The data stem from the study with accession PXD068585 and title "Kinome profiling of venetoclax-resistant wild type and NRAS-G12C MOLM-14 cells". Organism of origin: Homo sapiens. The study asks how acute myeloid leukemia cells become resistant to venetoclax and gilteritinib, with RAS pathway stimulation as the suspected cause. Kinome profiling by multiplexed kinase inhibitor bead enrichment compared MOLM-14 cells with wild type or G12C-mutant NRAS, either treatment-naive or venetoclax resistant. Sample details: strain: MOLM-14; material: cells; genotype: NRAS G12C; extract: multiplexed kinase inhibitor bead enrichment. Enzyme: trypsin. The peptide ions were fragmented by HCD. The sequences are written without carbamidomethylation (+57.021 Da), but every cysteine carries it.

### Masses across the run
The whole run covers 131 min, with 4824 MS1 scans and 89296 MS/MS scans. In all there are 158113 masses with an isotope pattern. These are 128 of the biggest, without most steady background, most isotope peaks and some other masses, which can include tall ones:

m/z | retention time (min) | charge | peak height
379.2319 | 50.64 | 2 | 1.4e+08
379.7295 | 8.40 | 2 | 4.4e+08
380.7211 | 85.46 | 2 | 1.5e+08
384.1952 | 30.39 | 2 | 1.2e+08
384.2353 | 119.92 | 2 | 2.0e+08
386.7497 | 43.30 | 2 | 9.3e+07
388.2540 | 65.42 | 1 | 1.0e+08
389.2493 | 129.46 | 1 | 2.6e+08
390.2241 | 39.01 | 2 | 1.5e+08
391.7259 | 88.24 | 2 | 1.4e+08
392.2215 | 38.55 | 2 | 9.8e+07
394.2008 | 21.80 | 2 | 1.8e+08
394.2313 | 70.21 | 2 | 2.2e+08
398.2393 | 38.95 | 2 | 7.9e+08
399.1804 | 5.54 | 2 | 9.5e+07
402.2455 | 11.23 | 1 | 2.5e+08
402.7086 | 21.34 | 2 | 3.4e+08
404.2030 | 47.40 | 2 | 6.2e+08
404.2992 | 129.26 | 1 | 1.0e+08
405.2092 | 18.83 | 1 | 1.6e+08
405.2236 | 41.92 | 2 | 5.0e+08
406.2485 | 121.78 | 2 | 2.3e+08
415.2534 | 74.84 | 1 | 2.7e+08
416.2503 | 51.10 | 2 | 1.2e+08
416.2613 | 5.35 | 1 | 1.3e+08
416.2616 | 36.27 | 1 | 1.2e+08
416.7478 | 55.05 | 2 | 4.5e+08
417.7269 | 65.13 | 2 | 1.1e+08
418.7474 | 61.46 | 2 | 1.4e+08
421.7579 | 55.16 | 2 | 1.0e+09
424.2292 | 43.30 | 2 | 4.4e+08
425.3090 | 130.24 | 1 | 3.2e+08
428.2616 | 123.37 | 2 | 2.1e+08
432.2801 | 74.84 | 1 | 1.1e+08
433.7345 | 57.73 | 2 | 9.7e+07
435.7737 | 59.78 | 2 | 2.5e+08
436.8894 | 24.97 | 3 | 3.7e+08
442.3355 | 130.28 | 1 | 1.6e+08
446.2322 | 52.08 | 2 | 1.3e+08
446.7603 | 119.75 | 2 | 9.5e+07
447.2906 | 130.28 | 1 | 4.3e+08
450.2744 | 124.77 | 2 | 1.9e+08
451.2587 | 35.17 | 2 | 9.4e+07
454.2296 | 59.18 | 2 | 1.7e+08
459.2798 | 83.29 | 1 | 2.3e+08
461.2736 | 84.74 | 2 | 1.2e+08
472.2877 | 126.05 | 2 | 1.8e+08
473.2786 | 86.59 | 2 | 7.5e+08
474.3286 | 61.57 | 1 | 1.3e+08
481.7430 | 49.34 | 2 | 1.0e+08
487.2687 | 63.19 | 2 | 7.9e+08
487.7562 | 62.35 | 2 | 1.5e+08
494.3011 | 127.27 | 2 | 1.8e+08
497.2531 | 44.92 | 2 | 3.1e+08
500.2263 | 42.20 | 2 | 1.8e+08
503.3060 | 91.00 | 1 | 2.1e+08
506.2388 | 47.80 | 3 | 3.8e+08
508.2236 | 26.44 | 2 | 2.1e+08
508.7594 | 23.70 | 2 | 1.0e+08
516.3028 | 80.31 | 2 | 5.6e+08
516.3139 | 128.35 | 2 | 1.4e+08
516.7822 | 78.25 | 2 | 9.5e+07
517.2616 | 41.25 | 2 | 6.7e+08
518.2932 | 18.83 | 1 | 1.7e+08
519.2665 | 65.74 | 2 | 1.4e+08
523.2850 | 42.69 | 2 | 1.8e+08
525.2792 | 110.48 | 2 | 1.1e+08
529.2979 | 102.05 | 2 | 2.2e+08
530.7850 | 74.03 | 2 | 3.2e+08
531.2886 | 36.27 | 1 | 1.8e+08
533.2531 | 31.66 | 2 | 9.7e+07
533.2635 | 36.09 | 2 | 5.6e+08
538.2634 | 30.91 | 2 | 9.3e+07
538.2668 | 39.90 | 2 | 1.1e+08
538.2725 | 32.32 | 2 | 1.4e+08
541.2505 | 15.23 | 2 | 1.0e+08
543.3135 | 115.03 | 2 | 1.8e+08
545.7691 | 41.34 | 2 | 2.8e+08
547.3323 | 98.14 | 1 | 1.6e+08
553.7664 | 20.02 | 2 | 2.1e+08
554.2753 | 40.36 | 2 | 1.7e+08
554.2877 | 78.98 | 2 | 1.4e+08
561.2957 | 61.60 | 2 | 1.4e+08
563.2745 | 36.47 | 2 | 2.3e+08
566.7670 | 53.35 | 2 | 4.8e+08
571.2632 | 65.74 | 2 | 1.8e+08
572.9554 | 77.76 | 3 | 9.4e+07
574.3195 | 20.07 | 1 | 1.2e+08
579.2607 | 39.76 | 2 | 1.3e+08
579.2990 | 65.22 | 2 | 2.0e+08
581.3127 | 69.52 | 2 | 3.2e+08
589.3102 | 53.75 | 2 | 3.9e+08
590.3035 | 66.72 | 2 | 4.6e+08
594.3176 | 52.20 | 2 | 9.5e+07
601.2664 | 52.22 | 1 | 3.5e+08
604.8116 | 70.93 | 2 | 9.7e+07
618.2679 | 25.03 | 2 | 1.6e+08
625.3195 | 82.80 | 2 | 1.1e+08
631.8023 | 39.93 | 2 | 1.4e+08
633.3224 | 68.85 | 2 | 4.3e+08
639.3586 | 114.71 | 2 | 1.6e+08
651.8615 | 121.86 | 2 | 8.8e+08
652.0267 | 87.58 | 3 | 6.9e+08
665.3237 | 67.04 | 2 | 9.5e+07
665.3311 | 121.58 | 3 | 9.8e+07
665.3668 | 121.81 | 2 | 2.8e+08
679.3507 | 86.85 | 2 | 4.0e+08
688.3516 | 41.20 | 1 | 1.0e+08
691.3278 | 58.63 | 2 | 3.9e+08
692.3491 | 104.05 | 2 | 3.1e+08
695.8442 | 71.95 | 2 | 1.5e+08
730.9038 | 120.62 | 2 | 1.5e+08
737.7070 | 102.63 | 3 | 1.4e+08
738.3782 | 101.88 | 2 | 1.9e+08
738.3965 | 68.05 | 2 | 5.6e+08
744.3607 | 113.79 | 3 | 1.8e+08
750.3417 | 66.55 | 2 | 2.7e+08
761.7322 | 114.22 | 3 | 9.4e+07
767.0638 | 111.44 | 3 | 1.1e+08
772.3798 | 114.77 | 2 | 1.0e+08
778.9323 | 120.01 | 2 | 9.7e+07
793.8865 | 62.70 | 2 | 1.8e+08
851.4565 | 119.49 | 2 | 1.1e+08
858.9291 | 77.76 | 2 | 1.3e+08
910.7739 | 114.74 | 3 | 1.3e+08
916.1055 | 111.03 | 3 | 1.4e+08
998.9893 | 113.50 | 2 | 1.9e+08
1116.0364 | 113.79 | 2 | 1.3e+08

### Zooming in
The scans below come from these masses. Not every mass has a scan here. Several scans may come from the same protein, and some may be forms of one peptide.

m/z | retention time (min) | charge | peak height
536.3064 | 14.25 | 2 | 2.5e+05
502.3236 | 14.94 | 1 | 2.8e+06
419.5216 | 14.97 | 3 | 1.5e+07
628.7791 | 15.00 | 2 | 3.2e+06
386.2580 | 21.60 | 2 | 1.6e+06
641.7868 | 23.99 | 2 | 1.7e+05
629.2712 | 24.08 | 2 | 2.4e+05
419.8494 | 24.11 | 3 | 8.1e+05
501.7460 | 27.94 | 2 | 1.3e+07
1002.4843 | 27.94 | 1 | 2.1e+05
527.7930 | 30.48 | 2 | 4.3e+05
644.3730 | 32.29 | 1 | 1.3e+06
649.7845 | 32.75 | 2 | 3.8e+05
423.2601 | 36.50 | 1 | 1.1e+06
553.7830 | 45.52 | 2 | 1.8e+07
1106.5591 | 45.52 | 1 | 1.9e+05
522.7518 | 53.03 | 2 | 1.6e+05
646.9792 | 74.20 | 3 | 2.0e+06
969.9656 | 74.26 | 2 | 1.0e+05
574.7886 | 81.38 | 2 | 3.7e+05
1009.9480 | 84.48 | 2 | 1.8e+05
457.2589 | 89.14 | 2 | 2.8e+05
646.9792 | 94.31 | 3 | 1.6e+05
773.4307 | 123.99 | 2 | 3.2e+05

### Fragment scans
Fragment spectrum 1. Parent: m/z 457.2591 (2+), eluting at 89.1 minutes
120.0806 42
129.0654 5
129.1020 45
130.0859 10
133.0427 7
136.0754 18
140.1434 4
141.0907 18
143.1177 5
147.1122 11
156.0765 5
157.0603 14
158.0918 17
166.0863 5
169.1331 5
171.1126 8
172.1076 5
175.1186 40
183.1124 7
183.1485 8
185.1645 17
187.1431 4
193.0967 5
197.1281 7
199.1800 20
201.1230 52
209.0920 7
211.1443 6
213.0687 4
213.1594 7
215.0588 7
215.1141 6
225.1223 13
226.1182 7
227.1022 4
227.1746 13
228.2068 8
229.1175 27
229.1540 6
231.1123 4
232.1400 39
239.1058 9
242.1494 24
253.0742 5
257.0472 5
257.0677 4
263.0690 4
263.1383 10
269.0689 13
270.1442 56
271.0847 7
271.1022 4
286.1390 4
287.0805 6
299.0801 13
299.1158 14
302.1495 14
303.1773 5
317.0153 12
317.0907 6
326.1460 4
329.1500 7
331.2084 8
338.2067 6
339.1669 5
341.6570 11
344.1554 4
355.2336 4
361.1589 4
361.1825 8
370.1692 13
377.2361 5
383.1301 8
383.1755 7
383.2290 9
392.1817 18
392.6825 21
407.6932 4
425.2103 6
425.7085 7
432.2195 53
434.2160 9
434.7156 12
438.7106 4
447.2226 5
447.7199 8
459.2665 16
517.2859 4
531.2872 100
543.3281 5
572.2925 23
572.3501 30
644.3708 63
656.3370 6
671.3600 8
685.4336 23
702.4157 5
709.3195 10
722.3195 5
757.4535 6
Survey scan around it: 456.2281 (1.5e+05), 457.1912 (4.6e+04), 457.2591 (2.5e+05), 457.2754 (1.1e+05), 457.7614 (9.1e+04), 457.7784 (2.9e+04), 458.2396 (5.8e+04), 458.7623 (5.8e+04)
Top hit: [Acetyl]-NILVAEGR [90%]
Annotated peaks: {"175.1186": "y1", "232.1400": "y2", "361.1825": "y3", "432.2195": "y4", "531.2872": "y5", "644.3708": "y6", "757.4535": "y7", "157.0603": "b1", "270.1442": "b2", "383.2290": "b3", "158.0918": "y1-NH3", "215.1141": "y2-NH3", "344.1554": "y3-NH3", "129.0654": "a1", "242.1494": "a2", "355.2336": "a3"}

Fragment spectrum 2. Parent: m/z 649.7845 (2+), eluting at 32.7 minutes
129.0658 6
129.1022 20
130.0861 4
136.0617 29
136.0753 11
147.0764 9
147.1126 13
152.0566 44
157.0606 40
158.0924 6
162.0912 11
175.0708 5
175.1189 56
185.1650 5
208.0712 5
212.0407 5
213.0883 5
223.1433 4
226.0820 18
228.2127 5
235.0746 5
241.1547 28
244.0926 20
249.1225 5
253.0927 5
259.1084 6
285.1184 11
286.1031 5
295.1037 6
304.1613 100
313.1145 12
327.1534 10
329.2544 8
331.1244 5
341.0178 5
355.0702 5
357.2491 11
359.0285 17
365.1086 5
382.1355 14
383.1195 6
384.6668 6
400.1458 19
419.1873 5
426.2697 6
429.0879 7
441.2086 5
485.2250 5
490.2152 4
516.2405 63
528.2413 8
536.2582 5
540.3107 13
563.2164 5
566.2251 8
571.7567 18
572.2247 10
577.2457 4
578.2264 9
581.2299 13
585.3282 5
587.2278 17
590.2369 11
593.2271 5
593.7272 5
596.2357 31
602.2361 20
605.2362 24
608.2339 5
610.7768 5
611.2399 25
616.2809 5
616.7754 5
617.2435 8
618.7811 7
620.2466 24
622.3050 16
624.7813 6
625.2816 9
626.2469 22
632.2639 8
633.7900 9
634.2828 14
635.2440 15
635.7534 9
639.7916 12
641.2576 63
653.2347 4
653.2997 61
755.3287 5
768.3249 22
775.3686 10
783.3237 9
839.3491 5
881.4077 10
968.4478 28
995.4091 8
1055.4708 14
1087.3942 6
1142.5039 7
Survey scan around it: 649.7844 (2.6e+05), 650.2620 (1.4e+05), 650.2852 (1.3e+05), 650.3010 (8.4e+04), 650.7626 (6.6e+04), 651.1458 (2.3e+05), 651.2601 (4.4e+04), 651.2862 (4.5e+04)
Top hit: [Acetyl]-NSSSLDHPDER [90%]
Annotated peaks: {"175.1189": "y1", "304.1613": "y2", "419.1873": "y3", "516.2405": "y4", "653.2997": "y5", "327.1534": "y5^2", "768.3249": "y6", "384.6668": "y6^2", "881.4077": "y7", "441.2086": "y7^2", "968.4478": "y8", "1055.4708": "y9", "528.2413": "y9^2", "1142.5039": "y10", "571.7567": "y10^2", "157.0606": "b1", "244.0926": "b2", "331.1244": "b3", "783.3237": "b7", "995.4091": "b9", "158.0924": "y1-NH3", "226.0820": "b2-H2O", "313.1145": "b3-H2O", "400.1458": "b4-H2O", "129.0658": "a1", "755.3287": "a7", "147.0764": "int(SS-CO)", "175.0708": "int(SS)", "213.0883": "int(PD)", "253.0927": "int(DH)"}

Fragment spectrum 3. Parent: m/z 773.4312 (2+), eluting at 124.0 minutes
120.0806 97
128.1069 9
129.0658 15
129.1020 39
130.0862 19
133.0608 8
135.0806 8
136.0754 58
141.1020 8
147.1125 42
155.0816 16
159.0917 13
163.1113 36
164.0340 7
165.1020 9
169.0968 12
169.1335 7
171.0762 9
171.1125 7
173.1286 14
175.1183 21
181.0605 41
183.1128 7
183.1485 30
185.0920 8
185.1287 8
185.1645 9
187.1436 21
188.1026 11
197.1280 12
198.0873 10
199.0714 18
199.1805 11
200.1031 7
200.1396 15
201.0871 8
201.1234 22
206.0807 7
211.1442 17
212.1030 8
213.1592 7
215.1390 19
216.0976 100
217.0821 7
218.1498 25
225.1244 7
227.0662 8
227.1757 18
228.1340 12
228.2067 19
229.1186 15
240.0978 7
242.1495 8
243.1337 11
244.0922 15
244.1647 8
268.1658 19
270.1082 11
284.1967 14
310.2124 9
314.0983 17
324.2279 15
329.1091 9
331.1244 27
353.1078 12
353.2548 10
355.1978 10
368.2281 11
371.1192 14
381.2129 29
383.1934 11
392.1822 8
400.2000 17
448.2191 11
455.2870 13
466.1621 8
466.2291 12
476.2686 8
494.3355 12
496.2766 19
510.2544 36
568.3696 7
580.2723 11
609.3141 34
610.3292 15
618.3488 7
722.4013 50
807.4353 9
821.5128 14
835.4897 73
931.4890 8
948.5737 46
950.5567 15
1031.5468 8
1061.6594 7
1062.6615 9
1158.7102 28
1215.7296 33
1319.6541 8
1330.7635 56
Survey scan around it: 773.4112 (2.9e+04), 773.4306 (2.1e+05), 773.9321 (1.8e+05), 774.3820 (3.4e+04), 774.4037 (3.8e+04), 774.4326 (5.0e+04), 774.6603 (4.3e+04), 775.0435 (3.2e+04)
Top hit: SQDGPLLLIVEYAK [99%]
Annotated peaks: {"147.1125": "y1", "218.1498": "y2", "381.2129": "y3", "510.2544": "y4", "722.4013": "y6", "835.4897": "y7", "948.5737": "y8", "1061.6594": "y9", "1158.7102": "y10", "1215.7296": "y11", "1330.7635": "y12", "216.0976": "b2", "331.1244": "b3", "129.1020": "y1-H2O", "130.0862": "y1-NH3", "200.1396": "y2-H2O", "201.1234": "y2-NH3", "198.0873": "b2-H2O", "199.0714": "b2-NH3", "314.0983": "b3-NH3", "371.1192": "b4-NH3", "580.2723": "b6-H2O", "188.1026": "a2", "155.0816": "int(GP)", "183.1485": "int(PL-CO)", "185.1645": "int(IV-CO)", "199.1805": "int(LL-CO)", "211.1442": "int(PL)", "213.1592": "int(IV)", "227.1757": "int(LL)", "229.1186": "int(VE)", "244.0922": "int(QD)", "268.1658": "int(GPL)", "270.1082": "int(DGP)", "324.2279": "int(PLL)", "383.1934": "int(DGPL)", "392.1822": "int(VEY)", "455.2870": "int(LIVE)", "136.0754": "imm Y", "1062.6615": "y9 iso1"}

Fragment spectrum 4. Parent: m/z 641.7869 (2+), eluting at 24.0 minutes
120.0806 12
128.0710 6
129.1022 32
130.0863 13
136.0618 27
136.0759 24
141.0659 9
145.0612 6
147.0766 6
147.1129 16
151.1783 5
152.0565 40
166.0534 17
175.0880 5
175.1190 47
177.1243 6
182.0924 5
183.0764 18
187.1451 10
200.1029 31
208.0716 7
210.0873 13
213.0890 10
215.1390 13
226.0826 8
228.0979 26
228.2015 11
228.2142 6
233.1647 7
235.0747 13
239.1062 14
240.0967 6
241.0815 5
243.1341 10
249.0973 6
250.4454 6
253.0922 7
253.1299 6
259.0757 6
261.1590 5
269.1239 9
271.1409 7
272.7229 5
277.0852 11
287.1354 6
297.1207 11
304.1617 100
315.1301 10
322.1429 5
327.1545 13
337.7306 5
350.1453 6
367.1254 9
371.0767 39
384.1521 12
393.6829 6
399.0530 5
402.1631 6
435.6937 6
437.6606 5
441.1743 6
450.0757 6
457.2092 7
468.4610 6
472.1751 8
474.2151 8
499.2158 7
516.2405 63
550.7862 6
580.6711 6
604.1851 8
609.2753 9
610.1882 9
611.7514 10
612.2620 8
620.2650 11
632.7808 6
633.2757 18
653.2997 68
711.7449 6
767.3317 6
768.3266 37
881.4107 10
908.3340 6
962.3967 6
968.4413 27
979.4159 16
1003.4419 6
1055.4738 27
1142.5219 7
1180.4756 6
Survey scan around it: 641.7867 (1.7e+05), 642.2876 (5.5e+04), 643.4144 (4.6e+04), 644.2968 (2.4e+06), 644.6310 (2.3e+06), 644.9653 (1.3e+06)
Against scan 2, this peptide measures about 16.00 Da lighter. Shared peaks include scan 2's y2, y4, y5, y5^2, y6, y7, y8 and y9. Shifted by that mass: scan 2's b1 to 141.0659, b2 to 228.0979, b3 to 315.1301, b7 to 767.3317, b9 to 979.4159.
Top hit: [Delta:H(2)C(2)]-NSSSLDHPDER [90%]
Annotated peaks: {"175.1190": "y1", "304.1617": "y2", "516.2405": "y4", "653.2997": "y5", "327.1545": "y5^2", "768.3266": "y6", "881.4107": "y7", "968.4413": "y8", "1055.4738": "y9", "141.0659": "b1", "228.0979": "b2", "315.1301": "b3", "402.1631": "b4", "767.3317": "b7", "979.4159": "b9", "499.2158": "y4-NH3", "210.0873": "b2-H2O", "297.1207": "b3-H2O", "384.1521": "b4-H2O", "612.2620": "b6-H2O", "200.1029": "a2", "287.1354": "a3", "632.7808": "precursor-H2O^2", "633.2757": "precursor-NH3^2", "213.0890": "int(PD)", "253.0922": "int(DH)", "350.1453": "int(DHP)"}

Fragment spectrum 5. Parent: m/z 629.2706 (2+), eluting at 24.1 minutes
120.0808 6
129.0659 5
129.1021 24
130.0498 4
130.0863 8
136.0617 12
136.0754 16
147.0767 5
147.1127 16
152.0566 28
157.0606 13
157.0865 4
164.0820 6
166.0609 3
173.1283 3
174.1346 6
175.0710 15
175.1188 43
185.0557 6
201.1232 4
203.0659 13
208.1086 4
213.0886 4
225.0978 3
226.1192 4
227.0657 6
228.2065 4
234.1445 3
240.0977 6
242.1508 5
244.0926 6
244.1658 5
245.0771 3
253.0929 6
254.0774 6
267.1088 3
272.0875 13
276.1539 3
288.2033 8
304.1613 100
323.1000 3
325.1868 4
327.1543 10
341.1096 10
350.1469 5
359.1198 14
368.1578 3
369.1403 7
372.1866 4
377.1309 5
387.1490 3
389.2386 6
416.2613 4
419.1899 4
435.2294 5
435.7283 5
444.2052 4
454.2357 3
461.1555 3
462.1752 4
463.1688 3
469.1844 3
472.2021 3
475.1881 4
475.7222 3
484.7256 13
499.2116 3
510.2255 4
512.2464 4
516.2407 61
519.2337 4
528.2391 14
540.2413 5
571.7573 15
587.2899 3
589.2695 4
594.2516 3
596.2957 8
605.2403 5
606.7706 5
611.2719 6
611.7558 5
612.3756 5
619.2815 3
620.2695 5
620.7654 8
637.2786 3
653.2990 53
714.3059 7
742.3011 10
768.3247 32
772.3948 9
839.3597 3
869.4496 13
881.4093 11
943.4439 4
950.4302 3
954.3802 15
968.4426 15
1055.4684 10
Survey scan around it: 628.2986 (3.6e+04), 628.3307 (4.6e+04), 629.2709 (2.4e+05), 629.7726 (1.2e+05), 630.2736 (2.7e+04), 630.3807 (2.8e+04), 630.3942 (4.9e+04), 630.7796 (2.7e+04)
Relative to scan 4, this peptide measures about 25.03 Da lighter. The peaks in common include scan 4's y2, y4, y5, y5^2, y6, y7, y8 and y9. Moved by the same mass: that scan's b2 to 203.0659, b4 to 377.1309, b7 to 742.3011, b9 to 954.3802.
Top hit: N[Deamidated]SSSLDHPDER [99%]
Annotated peaks: {"175.1188": "y1", "304.1613": "y2", "419.1899": "y3", "516.2407": "y4", "653.2990": "y5", "327.1543": "y5^2", "768.3247": "y6", "881.4093": "y7", "968.4426": "y8", "484.7256": "y8^2", "1055.4684": "y9", "528.2391": "y9^2", "571.7573": "y10^2", "203.0659": "b2", "377.1309": "b4", "605.2403": "b6", "742.3011": "b7", "839.3597": "b8", "954.3802": "b9", "499.2116": "y4-NH3", "950.4302": "y8-H2O", "475.7222": "y8-H2O^2", "519.2337": "y9-H2O^2", "185.0557": "b2-H2O", "272.0875": "b3-H2O", "359.1198": "b4-H2O", "472.2021": "b5-H2O", "469.1844": "b9-NH3^2", "175.0710": "a2", "714.3059": "a7", "620.2695": "precursor-H2O^2", "173.1283": "int(SL-CO)", "201.1232": "int(SL)", "213.0886": "int(PD)", "225.0978": "int(DH-CO)", "227.0657": "int(DE-H2O)", "245.0771": "int(DE)", "253.0929": "int(DH)", "350.1469": "int(DHP)"}

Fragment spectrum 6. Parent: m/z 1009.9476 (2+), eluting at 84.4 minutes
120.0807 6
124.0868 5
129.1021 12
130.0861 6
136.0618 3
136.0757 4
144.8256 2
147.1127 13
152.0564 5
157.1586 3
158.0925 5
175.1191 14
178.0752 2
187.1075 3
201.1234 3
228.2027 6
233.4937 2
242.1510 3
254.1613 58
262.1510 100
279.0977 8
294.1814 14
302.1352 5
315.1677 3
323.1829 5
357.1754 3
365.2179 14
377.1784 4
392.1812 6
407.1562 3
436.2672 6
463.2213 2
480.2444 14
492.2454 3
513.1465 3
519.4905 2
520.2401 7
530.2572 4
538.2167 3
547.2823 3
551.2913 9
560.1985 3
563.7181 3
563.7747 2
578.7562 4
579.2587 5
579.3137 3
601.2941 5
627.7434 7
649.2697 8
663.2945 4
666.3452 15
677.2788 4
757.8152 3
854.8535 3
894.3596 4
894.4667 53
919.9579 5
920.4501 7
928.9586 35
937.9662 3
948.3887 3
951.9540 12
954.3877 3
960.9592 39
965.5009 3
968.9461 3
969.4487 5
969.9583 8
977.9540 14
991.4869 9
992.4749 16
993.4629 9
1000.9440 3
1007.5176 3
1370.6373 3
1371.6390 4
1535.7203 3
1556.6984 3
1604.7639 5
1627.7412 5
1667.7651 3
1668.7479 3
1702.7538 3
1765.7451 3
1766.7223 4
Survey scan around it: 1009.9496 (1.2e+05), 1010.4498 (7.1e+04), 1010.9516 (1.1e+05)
Top hit: RPS[Phospho]LDSM[Oxidation]ENQVSVDAFK [98%]
Annotated peaks: {"147.1127": "y1", "294.1814": "y2", "365.2179": "y3", "480.2444": "y4", "579.3137": "y5", "666.3452": "y6", "1007.5176": "y9", "1370.6373": "y12", "1765.7451": "y15", "254.1613": "b2", "649.2697": "b5", "563.7181": "b9^2", "627.7434": "b10^2", "677.2788": "b11^2", "129.1021": "y1-H2O", "130.0861": "y1-NH3", "463.2213": "y4-NH3", "1667.7651": "y15-H3PO4", "323.1829": "b3-H3PO4", "436.2672": "b4-H3PO4", "551.2913": "b5-H3PO4", "948.3887": "b8-CH4SO", "578.7562": "b10-H3PO4^2", "1556.6984": "b14-H3PO4", "1627.7412": "b15-H3PO4", "854.8535": "b15-NH3^2", "960.9592": "precursor-H3PO4^2", "977.9540": "precursor-CH4SO^2", "1000.9440": "precursor-H2O^2", "302.1352": "int(SVD)", "315.1677": "int(QVS)", "120.0807": "imm F", "579.2587": "b10-H3PO4^2 iso1", "1371.6390": "y12 iso1"}

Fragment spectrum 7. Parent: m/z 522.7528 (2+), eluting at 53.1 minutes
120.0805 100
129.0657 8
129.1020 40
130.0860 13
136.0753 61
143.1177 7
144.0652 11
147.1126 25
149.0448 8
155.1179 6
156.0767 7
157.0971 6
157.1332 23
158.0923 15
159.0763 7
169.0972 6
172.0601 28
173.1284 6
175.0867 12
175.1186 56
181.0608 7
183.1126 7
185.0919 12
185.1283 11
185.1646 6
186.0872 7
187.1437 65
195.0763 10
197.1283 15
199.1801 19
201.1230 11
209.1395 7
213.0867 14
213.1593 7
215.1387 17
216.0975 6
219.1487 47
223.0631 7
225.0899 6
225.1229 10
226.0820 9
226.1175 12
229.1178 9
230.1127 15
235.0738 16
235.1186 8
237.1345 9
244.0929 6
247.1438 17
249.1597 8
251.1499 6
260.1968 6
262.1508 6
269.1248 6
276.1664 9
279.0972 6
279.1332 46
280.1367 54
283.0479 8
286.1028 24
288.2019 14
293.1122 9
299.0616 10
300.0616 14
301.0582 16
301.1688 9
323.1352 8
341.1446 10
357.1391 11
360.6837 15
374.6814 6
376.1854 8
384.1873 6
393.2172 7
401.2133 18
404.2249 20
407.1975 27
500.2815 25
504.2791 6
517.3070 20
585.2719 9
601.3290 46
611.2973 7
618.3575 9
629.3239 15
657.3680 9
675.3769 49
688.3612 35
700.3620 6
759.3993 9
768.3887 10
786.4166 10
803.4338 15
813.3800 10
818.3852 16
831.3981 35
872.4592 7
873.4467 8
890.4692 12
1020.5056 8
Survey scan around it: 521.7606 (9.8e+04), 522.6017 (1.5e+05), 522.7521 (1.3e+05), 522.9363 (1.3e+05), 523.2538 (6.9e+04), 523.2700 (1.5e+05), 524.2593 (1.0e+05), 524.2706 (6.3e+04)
Top hit: [Acetyl]-ENASPSELR [90%]
Annotated peaks: {"175.1186": "y1", "288.2019": "y2", "504.2791": "y4", "601.3290": "y5", "301.1688": "y5^2", "688.3612": "y6", "759.3993": "y7", "873.4467": "y8", "172.0601": "b1", "286.1028": "b2", "357.1391": "b3", "158.0923": "y1-NH3", "144.0652": "a1"}

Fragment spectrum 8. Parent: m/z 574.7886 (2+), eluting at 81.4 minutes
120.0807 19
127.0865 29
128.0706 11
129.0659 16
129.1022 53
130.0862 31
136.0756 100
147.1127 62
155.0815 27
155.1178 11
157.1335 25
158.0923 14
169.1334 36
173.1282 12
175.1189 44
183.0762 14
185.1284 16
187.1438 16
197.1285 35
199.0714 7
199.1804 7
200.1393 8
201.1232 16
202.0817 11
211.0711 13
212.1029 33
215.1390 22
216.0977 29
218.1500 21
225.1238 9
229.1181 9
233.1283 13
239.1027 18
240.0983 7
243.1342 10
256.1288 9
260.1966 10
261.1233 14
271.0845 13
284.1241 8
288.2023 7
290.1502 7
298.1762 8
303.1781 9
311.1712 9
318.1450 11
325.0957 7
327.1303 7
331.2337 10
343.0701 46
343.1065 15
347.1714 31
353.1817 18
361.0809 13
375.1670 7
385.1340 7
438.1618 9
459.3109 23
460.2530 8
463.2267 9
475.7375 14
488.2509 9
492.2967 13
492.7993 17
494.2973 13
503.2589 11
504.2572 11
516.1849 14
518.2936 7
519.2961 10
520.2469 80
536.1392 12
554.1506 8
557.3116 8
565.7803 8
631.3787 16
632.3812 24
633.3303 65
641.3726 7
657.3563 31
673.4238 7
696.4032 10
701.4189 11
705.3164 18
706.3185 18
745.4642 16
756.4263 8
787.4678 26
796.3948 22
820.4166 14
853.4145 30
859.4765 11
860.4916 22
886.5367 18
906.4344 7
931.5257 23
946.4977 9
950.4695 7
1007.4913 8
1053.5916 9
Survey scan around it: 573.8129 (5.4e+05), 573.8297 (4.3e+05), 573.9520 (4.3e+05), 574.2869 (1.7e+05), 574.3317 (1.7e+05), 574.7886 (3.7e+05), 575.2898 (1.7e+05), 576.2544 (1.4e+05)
Top hit: [Acetyl]-VGPGYLGSGGSR [90%]
Annotated peaks: {"175.1189": "y1", "463.2267": "y5", "520.2469": "y6", "633.3303": "y7", "796.3948": "y8", "853.4145": "y9", "950.4695": "y10", "475.7375": "y10^2", "1007.4913": "y11", "353.1817": "b4", "158.0923": "y1-NH3", "565.7803": "precursor-H2O^2", "202.0817": "int(GSG)", "212.1029": "int(GPG)", "318.1450": "int(PGY)", "375.1670": "int(GPGY)", "488.2509": "int(PGYLG)", "136.0756": "imm Y"}

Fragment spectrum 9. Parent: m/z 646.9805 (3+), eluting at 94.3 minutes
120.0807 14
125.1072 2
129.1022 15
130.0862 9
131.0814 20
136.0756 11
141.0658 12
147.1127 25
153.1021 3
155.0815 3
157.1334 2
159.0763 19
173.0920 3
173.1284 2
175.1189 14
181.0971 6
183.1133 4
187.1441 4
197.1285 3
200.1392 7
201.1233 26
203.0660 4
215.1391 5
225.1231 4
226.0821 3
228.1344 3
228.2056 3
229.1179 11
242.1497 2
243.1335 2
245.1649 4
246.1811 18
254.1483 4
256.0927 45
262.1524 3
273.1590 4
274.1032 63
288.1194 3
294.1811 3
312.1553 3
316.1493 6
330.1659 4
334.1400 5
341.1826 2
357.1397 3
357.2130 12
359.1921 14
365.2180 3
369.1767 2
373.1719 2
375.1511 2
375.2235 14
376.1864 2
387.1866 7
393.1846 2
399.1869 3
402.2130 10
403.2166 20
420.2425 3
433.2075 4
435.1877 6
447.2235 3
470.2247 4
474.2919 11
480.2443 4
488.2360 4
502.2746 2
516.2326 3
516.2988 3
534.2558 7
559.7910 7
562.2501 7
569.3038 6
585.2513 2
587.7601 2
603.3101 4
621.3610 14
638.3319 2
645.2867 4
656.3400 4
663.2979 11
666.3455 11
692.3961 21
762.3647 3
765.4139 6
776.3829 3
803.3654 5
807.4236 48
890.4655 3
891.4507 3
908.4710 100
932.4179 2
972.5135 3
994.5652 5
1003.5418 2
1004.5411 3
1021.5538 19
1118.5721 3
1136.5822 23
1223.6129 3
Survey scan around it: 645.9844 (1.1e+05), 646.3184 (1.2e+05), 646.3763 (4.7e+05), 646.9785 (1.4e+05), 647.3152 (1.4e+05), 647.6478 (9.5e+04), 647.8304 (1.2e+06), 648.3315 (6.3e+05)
Against scan 6, the neutral mass is about 79.96 Da lighter. Shared peaks include that scan's y1, y2, y3, y4 and y6. Moved by the same mass, divided by the ion's charge: scan 6's b5 to 569.3038, b10^2 to 587.7601.
Top hit: RPSLDSM[Oxidation]ENQVSVDAFK [90%]
Annotated peaks: {"147.1127": "y1", "294.1811": "y2", "365.2180": "y3", "183.1133": "y3^2", "480.2443": "y4", "666.3455": "y6", "765.4139": "y7", "569.3038": "b5", "656.3400": "b6", "803.3654": "b7", "932.4179": "b8", "587.7601": "b10^2", "129.1022": "y1-H2O", "130.0862": "y1-NH3", "638.3319": "b6-H2O", "393.1846": "b7-H2O^2", "120.0807": "imm F"}
Probably co-isolated: ASDLTDAFVEVK (2+, m/z 647.83): b2 159.0763, y2 246.1811, b3 274.1032, y3 375.2235, b4 387.1866, y4 474.2919, b5 488.2360, y5 621.3610, y6 692.3961, y7 807.4236, y8 908.4710, y9 1021.5538, y10 1136.5822, y11 1223.6129

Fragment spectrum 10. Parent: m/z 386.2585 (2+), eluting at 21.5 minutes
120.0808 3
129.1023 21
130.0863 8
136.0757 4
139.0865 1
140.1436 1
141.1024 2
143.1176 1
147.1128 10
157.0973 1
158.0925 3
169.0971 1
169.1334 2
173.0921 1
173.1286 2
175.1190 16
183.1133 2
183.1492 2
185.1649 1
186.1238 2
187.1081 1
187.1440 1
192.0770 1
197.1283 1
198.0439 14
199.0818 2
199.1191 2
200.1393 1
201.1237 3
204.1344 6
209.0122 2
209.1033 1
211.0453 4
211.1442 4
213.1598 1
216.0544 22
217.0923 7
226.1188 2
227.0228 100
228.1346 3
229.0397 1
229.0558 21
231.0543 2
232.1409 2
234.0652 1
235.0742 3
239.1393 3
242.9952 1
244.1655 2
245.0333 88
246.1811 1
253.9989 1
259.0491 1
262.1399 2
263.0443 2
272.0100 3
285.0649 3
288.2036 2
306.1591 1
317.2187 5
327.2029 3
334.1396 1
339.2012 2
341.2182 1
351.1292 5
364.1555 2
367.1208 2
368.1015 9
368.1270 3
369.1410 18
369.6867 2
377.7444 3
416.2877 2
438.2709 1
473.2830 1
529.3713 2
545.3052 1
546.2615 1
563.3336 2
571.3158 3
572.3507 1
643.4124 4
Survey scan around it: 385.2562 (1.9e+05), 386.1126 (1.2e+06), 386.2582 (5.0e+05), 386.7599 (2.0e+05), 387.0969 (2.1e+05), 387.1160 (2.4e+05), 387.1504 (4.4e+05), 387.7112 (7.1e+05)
Top hit: KNLVLGK [90%]
Annotated peaks: {"147.1128": "y1", "204.1344": "y2", "317.2187": "y3", "416.2877": "y4", "529.3713": "y5", "643.4124": "y6", "129.1023": "y1-H2O", "130.0863": "y1-NH3", "186.1238": "y2-H2O", "187.1081": "y2-NH3", "226.1188": "b2-NH3", "339.2012": "b3-NH3", "438.2709": "b4-NH3", "377.7444": "precursor-NH3^2"}

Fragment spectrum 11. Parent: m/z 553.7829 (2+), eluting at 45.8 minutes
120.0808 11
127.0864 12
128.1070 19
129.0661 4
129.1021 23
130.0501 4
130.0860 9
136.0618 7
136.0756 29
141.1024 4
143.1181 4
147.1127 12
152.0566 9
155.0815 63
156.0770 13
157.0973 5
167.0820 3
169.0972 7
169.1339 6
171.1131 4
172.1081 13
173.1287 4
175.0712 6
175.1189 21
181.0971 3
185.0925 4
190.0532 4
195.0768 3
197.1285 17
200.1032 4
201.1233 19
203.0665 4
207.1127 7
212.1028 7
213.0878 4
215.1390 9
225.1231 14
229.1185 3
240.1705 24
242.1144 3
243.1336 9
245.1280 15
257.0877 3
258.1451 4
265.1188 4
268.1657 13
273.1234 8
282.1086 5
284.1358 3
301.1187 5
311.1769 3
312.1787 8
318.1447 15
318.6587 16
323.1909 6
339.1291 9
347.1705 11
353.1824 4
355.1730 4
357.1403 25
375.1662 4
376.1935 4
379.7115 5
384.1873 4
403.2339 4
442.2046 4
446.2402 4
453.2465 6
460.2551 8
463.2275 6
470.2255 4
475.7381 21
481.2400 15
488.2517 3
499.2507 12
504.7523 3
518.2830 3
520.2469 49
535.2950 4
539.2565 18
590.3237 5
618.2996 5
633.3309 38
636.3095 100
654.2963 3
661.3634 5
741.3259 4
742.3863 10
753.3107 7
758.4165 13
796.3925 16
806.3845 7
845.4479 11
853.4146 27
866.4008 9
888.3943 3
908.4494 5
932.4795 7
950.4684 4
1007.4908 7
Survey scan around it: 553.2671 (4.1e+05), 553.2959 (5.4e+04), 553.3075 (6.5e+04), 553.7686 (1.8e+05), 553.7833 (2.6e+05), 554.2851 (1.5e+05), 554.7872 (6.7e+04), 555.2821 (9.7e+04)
Relative to scan 8, the neutral mass is about 42.01 Da lighter. Shared peaks include that scan's y5, y6, y7, y8, y9, y10, y10^2 and y11.
Top hit: VGPGYLGSGGSR [99%]
Annotated peaks: {"175.1189": "y1", "376.1935": "y4", "463.2275": "y5", "520.2469": "y6", "633.3309": "y7", "796.3925": "y8", "853.4146": "y9", "950.4684": "y10", "475.7381": "y10^2", "1007.4908": "y11", "157.0973": "b2", "129.1021": "a2", "212.1028": "int(GPG)", "258.1451": "int(LGS)", "318.1447": "int(PGY)", "375.1662": "int(GPGY)", "488.2517": "int(PGYLG)", "136.0756": "imm Y"}

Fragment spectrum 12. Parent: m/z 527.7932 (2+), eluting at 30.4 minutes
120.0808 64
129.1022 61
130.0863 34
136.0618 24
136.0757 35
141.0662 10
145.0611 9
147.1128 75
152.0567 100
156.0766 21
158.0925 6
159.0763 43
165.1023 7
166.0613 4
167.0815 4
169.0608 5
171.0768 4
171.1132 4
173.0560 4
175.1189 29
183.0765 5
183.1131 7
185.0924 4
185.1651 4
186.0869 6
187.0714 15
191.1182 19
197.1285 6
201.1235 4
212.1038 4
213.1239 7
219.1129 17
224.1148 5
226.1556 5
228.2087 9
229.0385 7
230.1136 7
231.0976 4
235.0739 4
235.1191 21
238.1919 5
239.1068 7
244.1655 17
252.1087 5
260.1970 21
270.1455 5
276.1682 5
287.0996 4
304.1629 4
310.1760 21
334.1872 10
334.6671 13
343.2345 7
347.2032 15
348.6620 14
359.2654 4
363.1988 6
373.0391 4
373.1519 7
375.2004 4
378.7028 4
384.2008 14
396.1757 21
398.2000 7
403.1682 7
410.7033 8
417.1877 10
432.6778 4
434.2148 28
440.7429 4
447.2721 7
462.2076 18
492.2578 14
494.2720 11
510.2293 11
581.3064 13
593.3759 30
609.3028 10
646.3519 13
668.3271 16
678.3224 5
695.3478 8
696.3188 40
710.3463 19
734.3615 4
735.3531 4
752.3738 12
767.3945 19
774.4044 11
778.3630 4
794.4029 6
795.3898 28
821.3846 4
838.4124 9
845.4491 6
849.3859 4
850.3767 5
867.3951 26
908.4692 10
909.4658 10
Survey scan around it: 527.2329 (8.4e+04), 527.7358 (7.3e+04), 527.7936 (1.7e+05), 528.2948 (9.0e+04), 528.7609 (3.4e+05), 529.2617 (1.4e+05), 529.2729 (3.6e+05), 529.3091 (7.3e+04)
Top hit: [Gln->pyro-Glu]-QVNHPHVIK [95%]
Annotated peaks: {"147.1128": "y1", "260.1970": "y2", "359.2654": "y3", "593.3759": "y5", "462.2076": "b4", "696.3188": "b6", "348.6620": "b6^2", "795.3898": "b7", "398.2000": "b7^2", "908.4692": "b8", "129.1022": "y1-H2O", "130.0863": "y1-NH3", "778.3630": "b7-NH3", "183.1131": "a2", "434.2148": "a4", "668.3271": "a6", "767.3945": "a7", "334.1872": "int(PHV)", "447.2721": "int(PHVI)", "909.4658": "b8 iso1"}
Probably co-isolated: FAQTVM[Oxidation]TSR (2+, m/z 528.76): y1 175.1189, b2 219.1129, y3 363.1988, y5 609.3028, y6 710.3463, y7 838.4124

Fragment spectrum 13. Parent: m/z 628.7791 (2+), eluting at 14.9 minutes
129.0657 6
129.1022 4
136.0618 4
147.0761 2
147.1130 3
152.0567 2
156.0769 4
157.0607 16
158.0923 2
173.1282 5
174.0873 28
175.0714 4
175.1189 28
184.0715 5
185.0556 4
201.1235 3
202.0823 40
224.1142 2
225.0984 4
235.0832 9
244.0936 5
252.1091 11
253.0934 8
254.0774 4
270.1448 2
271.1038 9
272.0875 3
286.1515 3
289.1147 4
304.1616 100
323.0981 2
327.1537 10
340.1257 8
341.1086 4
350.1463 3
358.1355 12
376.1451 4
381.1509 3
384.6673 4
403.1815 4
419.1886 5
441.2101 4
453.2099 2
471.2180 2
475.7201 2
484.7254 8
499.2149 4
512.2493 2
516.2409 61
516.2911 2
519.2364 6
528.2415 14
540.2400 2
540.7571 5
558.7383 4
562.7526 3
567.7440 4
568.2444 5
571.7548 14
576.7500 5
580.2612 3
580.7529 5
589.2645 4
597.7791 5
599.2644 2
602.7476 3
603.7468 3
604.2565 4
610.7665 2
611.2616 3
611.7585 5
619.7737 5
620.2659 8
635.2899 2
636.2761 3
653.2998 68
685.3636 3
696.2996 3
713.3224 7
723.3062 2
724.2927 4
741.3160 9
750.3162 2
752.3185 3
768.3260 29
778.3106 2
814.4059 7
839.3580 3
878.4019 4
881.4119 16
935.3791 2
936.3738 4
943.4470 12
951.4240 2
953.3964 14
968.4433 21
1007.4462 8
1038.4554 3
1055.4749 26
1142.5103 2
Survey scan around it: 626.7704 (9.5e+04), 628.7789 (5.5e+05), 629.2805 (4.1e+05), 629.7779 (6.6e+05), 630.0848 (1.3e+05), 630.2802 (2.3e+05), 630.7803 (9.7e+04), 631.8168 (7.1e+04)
Compared with scan 5, this peptide measures about 0.98 Da lighter. Recurring here: that scan's y5^2, y6, y7, y8, y8^2, y9, y9^2 and y10^2. Shifted by that mass: that scan's b2 to 202.0823, b4 to 376.1451, b6 to 604.2565, b7 to 741.3160, b9 to 953.3964.
Top hit: NSSSLDHPDER [99%]
Annotated peaks: {"175.1189": "y1", "304.1616": "y2", "419.1886": "y3", "516.2409": "y4", "653.2998": "y5", "327.1537": "y5^2", "768.3260": "y6", "384.6673": "y6^2", "881.4119": "y7", "441.2101": "y7^2", "968.4433": "y8", "484.7254": "y8^2", "1055.4749": "y9", "528.2415": "y9^2", "1142.5103": "y10", "571.7548": "y10^2", "202.0823": "b2", "289.1147": "b3", "376.1451": "b4", "604.2565": "b6", "741.3160": "b7", "953.3964": "b9", "158.0923": "y1-NH3", "286.1515": "y2-H2O", "499.2149": "y4-NH3", "635.2899": "y5-H2O", "636.2761": "y5-NH3", "750.3162": "y6-H2O", "951.4240": "y8-NH3", "475.7201": "y8-H2O^2", "1038.4554": "y9-NH3", "519.2364": "y9-H2O^2", "562.7526": "y10-H2O^2", "184.0715": "b2-H2O", "185.0556": "b2-NH3", "271.1038": "b3-H2O", "272.0875": "b3-NH3", "358.1355": "b4-H2O", "471.2180": "b5-H2O", "723.3062": "b7-H2O", "724.2927": "b7-NH3", "935.3791": "b9-H2O", "936.3738": "b9-NH3", "174.0873": "a2", "713.3224": "a7", "619.7737": "precursor-H2O^2", "620.2659": "precursor-NH3^2", "147.0761": "int(SS-CO)", "157.0607": "int(SS-H2O)", "173.1282": "int(SL-CO)", "175.0714": "int(SS)", "201.1235": "int(SL)", "225.0984": "int(DH-CO)", "253.0934": "int(DH)", "350.1463": "int(DHP)", "403.1815": "int(SSLD)", "453.2099": "int(SLDH)"}

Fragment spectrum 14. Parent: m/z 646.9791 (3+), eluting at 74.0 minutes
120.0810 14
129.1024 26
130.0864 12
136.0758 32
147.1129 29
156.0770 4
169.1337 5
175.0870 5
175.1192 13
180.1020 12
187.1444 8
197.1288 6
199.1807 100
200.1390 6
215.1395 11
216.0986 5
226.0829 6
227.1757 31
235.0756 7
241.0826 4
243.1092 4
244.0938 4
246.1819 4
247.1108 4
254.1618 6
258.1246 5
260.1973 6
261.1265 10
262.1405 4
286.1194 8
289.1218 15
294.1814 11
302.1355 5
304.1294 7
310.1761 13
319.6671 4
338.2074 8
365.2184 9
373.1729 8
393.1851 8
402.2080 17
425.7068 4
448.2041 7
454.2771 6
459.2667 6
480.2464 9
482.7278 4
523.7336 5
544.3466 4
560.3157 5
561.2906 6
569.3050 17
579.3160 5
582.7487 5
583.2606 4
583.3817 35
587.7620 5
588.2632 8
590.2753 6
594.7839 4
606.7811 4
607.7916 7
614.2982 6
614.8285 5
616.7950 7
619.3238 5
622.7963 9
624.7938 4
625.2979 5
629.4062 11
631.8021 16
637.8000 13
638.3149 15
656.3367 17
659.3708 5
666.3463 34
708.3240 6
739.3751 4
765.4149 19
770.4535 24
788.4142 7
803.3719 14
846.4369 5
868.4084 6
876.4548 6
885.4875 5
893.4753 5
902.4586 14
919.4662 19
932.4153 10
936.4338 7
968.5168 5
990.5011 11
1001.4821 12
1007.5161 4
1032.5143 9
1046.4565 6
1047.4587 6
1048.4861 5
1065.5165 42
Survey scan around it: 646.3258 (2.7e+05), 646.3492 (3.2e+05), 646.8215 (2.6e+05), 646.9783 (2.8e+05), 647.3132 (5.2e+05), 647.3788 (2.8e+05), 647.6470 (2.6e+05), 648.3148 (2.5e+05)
Same precursor as scan 9, but 20 min earlier. Shared peaks include scan 9's b8, b10^2, y1, y2, y3, y4, y6 and y7.
Top hit: RPSLDSM[Oxidation]ENQVSVDAFK [99%]
Annotated peaks: {"147.1129": "y1", "294.1814": "y2", "365.2184": "y3", "480.2464": "y4", "579.3160": "y5", "666.3463": "y6", "765.4149": "y7", "893.4753": "y8", "1007.5161": "y9", "254.1618": "b2", "454.2771": "b4", "569.3050": "b5", "656.3367": "b6", "803.3719": "b7", "932.4153": "b8", "1046.4565": "b9", "523.7336": "b9^2", "587.7620": "b10^2", "129.1024": "y1-H2O", "130.0864": "y1-NH3", "876.4548": "y8-NH3", "319.6671": "b6-H2O^2", "739.3751": "b7-CH4SO", "393.1851": "b7-H2O^2", "302.1355": "int(SVD)", "373.1729": "int(SVDA)", "120.0810": "imm F", "1047.4587": "b9 iso1"}

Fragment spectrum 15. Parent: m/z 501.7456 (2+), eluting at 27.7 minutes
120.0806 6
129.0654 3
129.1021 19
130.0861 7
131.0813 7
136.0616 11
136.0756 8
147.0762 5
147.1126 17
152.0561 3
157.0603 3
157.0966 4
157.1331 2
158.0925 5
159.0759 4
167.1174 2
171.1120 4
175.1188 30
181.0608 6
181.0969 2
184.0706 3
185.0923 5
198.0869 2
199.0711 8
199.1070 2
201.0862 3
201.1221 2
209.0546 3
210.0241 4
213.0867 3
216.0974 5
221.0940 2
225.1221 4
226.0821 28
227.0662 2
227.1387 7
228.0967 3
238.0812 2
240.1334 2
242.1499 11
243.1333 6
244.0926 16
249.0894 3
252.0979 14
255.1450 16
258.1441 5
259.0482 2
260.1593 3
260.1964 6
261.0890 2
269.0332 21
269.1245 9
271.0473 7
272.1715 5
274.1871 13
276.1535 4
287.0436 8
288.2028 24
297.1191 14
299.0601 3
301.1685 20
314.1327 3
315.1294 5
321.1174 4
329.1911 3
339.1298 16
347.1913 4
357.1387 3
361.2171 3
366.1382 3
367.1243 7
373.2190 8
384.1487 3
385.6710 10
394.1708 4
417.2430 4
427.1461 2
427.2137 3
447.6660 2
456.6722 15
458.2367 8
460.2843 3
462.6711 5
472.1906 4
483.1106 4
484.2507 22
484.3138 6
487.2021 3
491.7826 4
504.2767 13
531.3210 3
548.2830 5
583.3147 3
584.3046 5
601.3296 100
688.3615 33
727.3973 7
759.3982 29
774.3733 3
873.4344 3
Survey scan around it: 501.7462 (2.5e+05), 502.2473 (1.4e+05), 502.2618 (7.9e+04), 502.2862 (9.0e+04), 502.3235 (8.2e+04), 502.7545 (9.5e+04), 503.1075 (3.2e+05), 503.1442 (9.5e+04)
Relative to scan 7, the neutral mass is about 42.01 Da lighter. Recurring here: that scan's y1, y2, y4, y5, y5^2, y6, y7 and y8. Shifted by that mass: scan 7's b2 to 244.0926, b3 to 315.1294.
Top hit: ENASPSELR [99%]
Annotated peaks: {"175.1188": "y1", "288.2028": "y2", "417.2430": "y3", "504.2767": "y4", "601.3296": "y5", "301.1685": "y5^2", "688.3615": "y6", "759.3982": "y7", "873.4344": "y8", "244.0926": "b2", "315.1294": "b3", "158.0925": "y1-NH3", "583.3147": "y5-H2O", "584.3046": "y5-NH3", "226.0821": "b2-H2O", "227.0662": "b2-NH3", "297.1191": "b3-H2O", "384.1487": "b4-H2O", "216.0974": "a2", "131.0813": "int(AS-CO)", "157.0966": "int(SP-CO)", "159.0759": "int(AS)", "185.0923": "int(SP)", "225.1221": "int(EL-H2O)", "243.1333": "int(EL)", "314.1327": "int(PSE)"}

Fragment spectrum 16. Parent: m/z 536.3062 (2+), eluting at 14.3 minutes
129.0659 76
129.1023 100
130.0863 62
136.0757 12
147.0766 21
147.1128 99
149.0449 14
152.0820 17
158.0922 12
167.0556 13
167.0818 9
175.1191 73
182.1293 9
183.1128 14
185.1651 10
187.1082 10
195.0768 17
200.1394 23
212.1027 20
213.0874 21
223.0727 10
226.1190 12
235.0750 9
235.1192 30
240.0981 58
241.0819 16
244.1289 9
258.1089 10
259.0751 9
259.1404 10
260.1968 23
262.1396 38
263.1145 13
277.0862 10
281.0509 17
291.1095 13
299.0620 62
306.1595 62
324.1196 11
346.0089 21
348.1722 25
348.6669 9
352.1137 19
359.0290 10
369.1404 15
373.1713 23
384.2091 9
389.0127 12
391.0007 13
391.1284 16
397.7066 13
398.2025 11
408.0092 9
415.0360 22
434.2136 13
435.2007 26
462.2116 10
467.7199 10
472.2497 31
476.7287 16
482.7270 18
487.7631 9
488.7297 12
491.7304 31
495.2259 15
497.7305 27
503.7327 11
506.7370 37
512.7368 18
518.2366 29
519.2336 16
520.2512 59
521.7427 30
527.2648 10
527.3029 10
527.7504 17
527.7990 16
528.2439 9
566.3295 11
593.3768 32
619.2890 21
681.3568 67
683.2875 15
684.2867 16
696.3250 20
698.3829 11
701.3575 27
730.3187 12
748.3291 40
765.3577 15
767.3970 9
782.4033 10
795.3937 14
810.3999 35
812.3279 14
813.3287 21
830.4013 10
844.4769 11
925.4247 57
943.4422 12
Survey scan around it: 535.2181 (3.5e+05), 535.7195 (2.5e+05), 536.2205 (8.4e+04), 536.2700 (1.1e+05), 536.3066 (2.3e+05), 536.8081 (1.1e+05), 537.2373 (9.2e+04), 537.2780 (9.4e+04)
Against scan 12, the neutral mass is about 17.03 Da heavier. Recurring here: that scan's y1, y2 and y5.
Top hit: QVNHPHVIK [99%]
Annotated peaks: {"147.1128": "y1", "260.1968": "y2", "593.3768": "y5", "844.4769": "y7", "129.1023": "y1-H2O", "130.0863": "y1-NH3", "462.2116": "b4-NH3", "696.3250": "b6-NH3", "348.1722": "b6-H2O^2", "348.6669": "b6-NH3^2", "795.3937": "b7-NH3", "397.7066": "b7-H2O^2", "398.2025": "b7-NH3^2", "200.1394": "a2", "527.3029": "precursor-H2O^2", "527.7990": "precursor-NH3^2"}

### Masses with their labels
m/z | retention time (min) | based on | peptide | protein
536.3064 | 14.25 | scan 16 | QVNHPHVIK | RET
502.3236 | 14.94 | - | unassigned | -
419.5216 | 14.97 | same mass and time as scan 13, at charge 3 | NSSSLDHPDER | RET
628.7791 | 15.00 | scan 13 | NSSSLDHPDER | RET
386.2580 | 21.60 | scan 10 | KNLVLGK | RET
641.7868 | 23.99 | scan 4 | [Delta:H(2)C(2)]-NSSSLDHPDER | RET
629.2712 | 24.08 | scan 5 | N[Deamidated]SSSLDHPDER | RET
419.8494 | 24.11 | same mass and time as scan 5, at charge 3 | N[Deamidated]SSSLDHPDER | RET
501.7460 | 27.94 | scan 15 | ENASPSELR | RET
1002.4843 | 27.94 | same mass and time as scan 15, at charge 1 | ENASPSELR | RET
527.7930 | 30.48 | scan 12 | [Gln->pyro-Glu]-QVNHPHVIK | RET
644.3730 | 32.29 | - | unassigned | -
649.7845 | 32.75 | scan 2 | [Acetyl]-NSSSLDHPDER | RET
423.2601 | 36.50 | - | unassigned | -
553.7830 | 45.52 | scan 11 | VGPGYLGSGGSR | RET
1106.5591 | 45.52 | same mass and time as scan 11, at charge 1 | VGPGYLGSGGSR | RET
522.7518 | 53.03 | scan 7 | [Acetyl]-ENASPSELR | RET
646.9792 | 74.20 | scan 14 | RPSLDSM[Oxidation]ENQVSVDAFK | RET
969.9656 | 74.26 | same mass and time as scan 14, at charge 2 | RPSLDSM[Oxidation]ENQVSVDAFK | RET
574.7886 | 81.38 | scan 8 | [Acetyl]-VGPGYLGSGGSR | RET
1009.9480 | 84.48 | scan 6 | RPS[Phospho]LDSM[Oxidation]ENQVSVDAFK | RET
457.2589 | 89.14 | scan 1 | [Acetyl]-NILVAEGR | RET
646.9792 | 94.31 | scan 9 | RPSLDSM[Oxidation]ENQVSVDAFK | RET
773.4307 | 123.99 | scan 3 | SQDGPLLLIVEYAK | RET

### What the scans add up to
- Scans 1, 2, 3, 4, 5, 6, 7, 8, 9, 10, 11, 12, 13, 14, 15 and 16: 8 peptides of Proto-oncogene tyrosine-protein kinase receptor Ret (RET, P07949). These scans cover residues 694-710, 722-728, 762-770, 781-789, 795-808, 822-844 and 879-886 of its 1114 residues.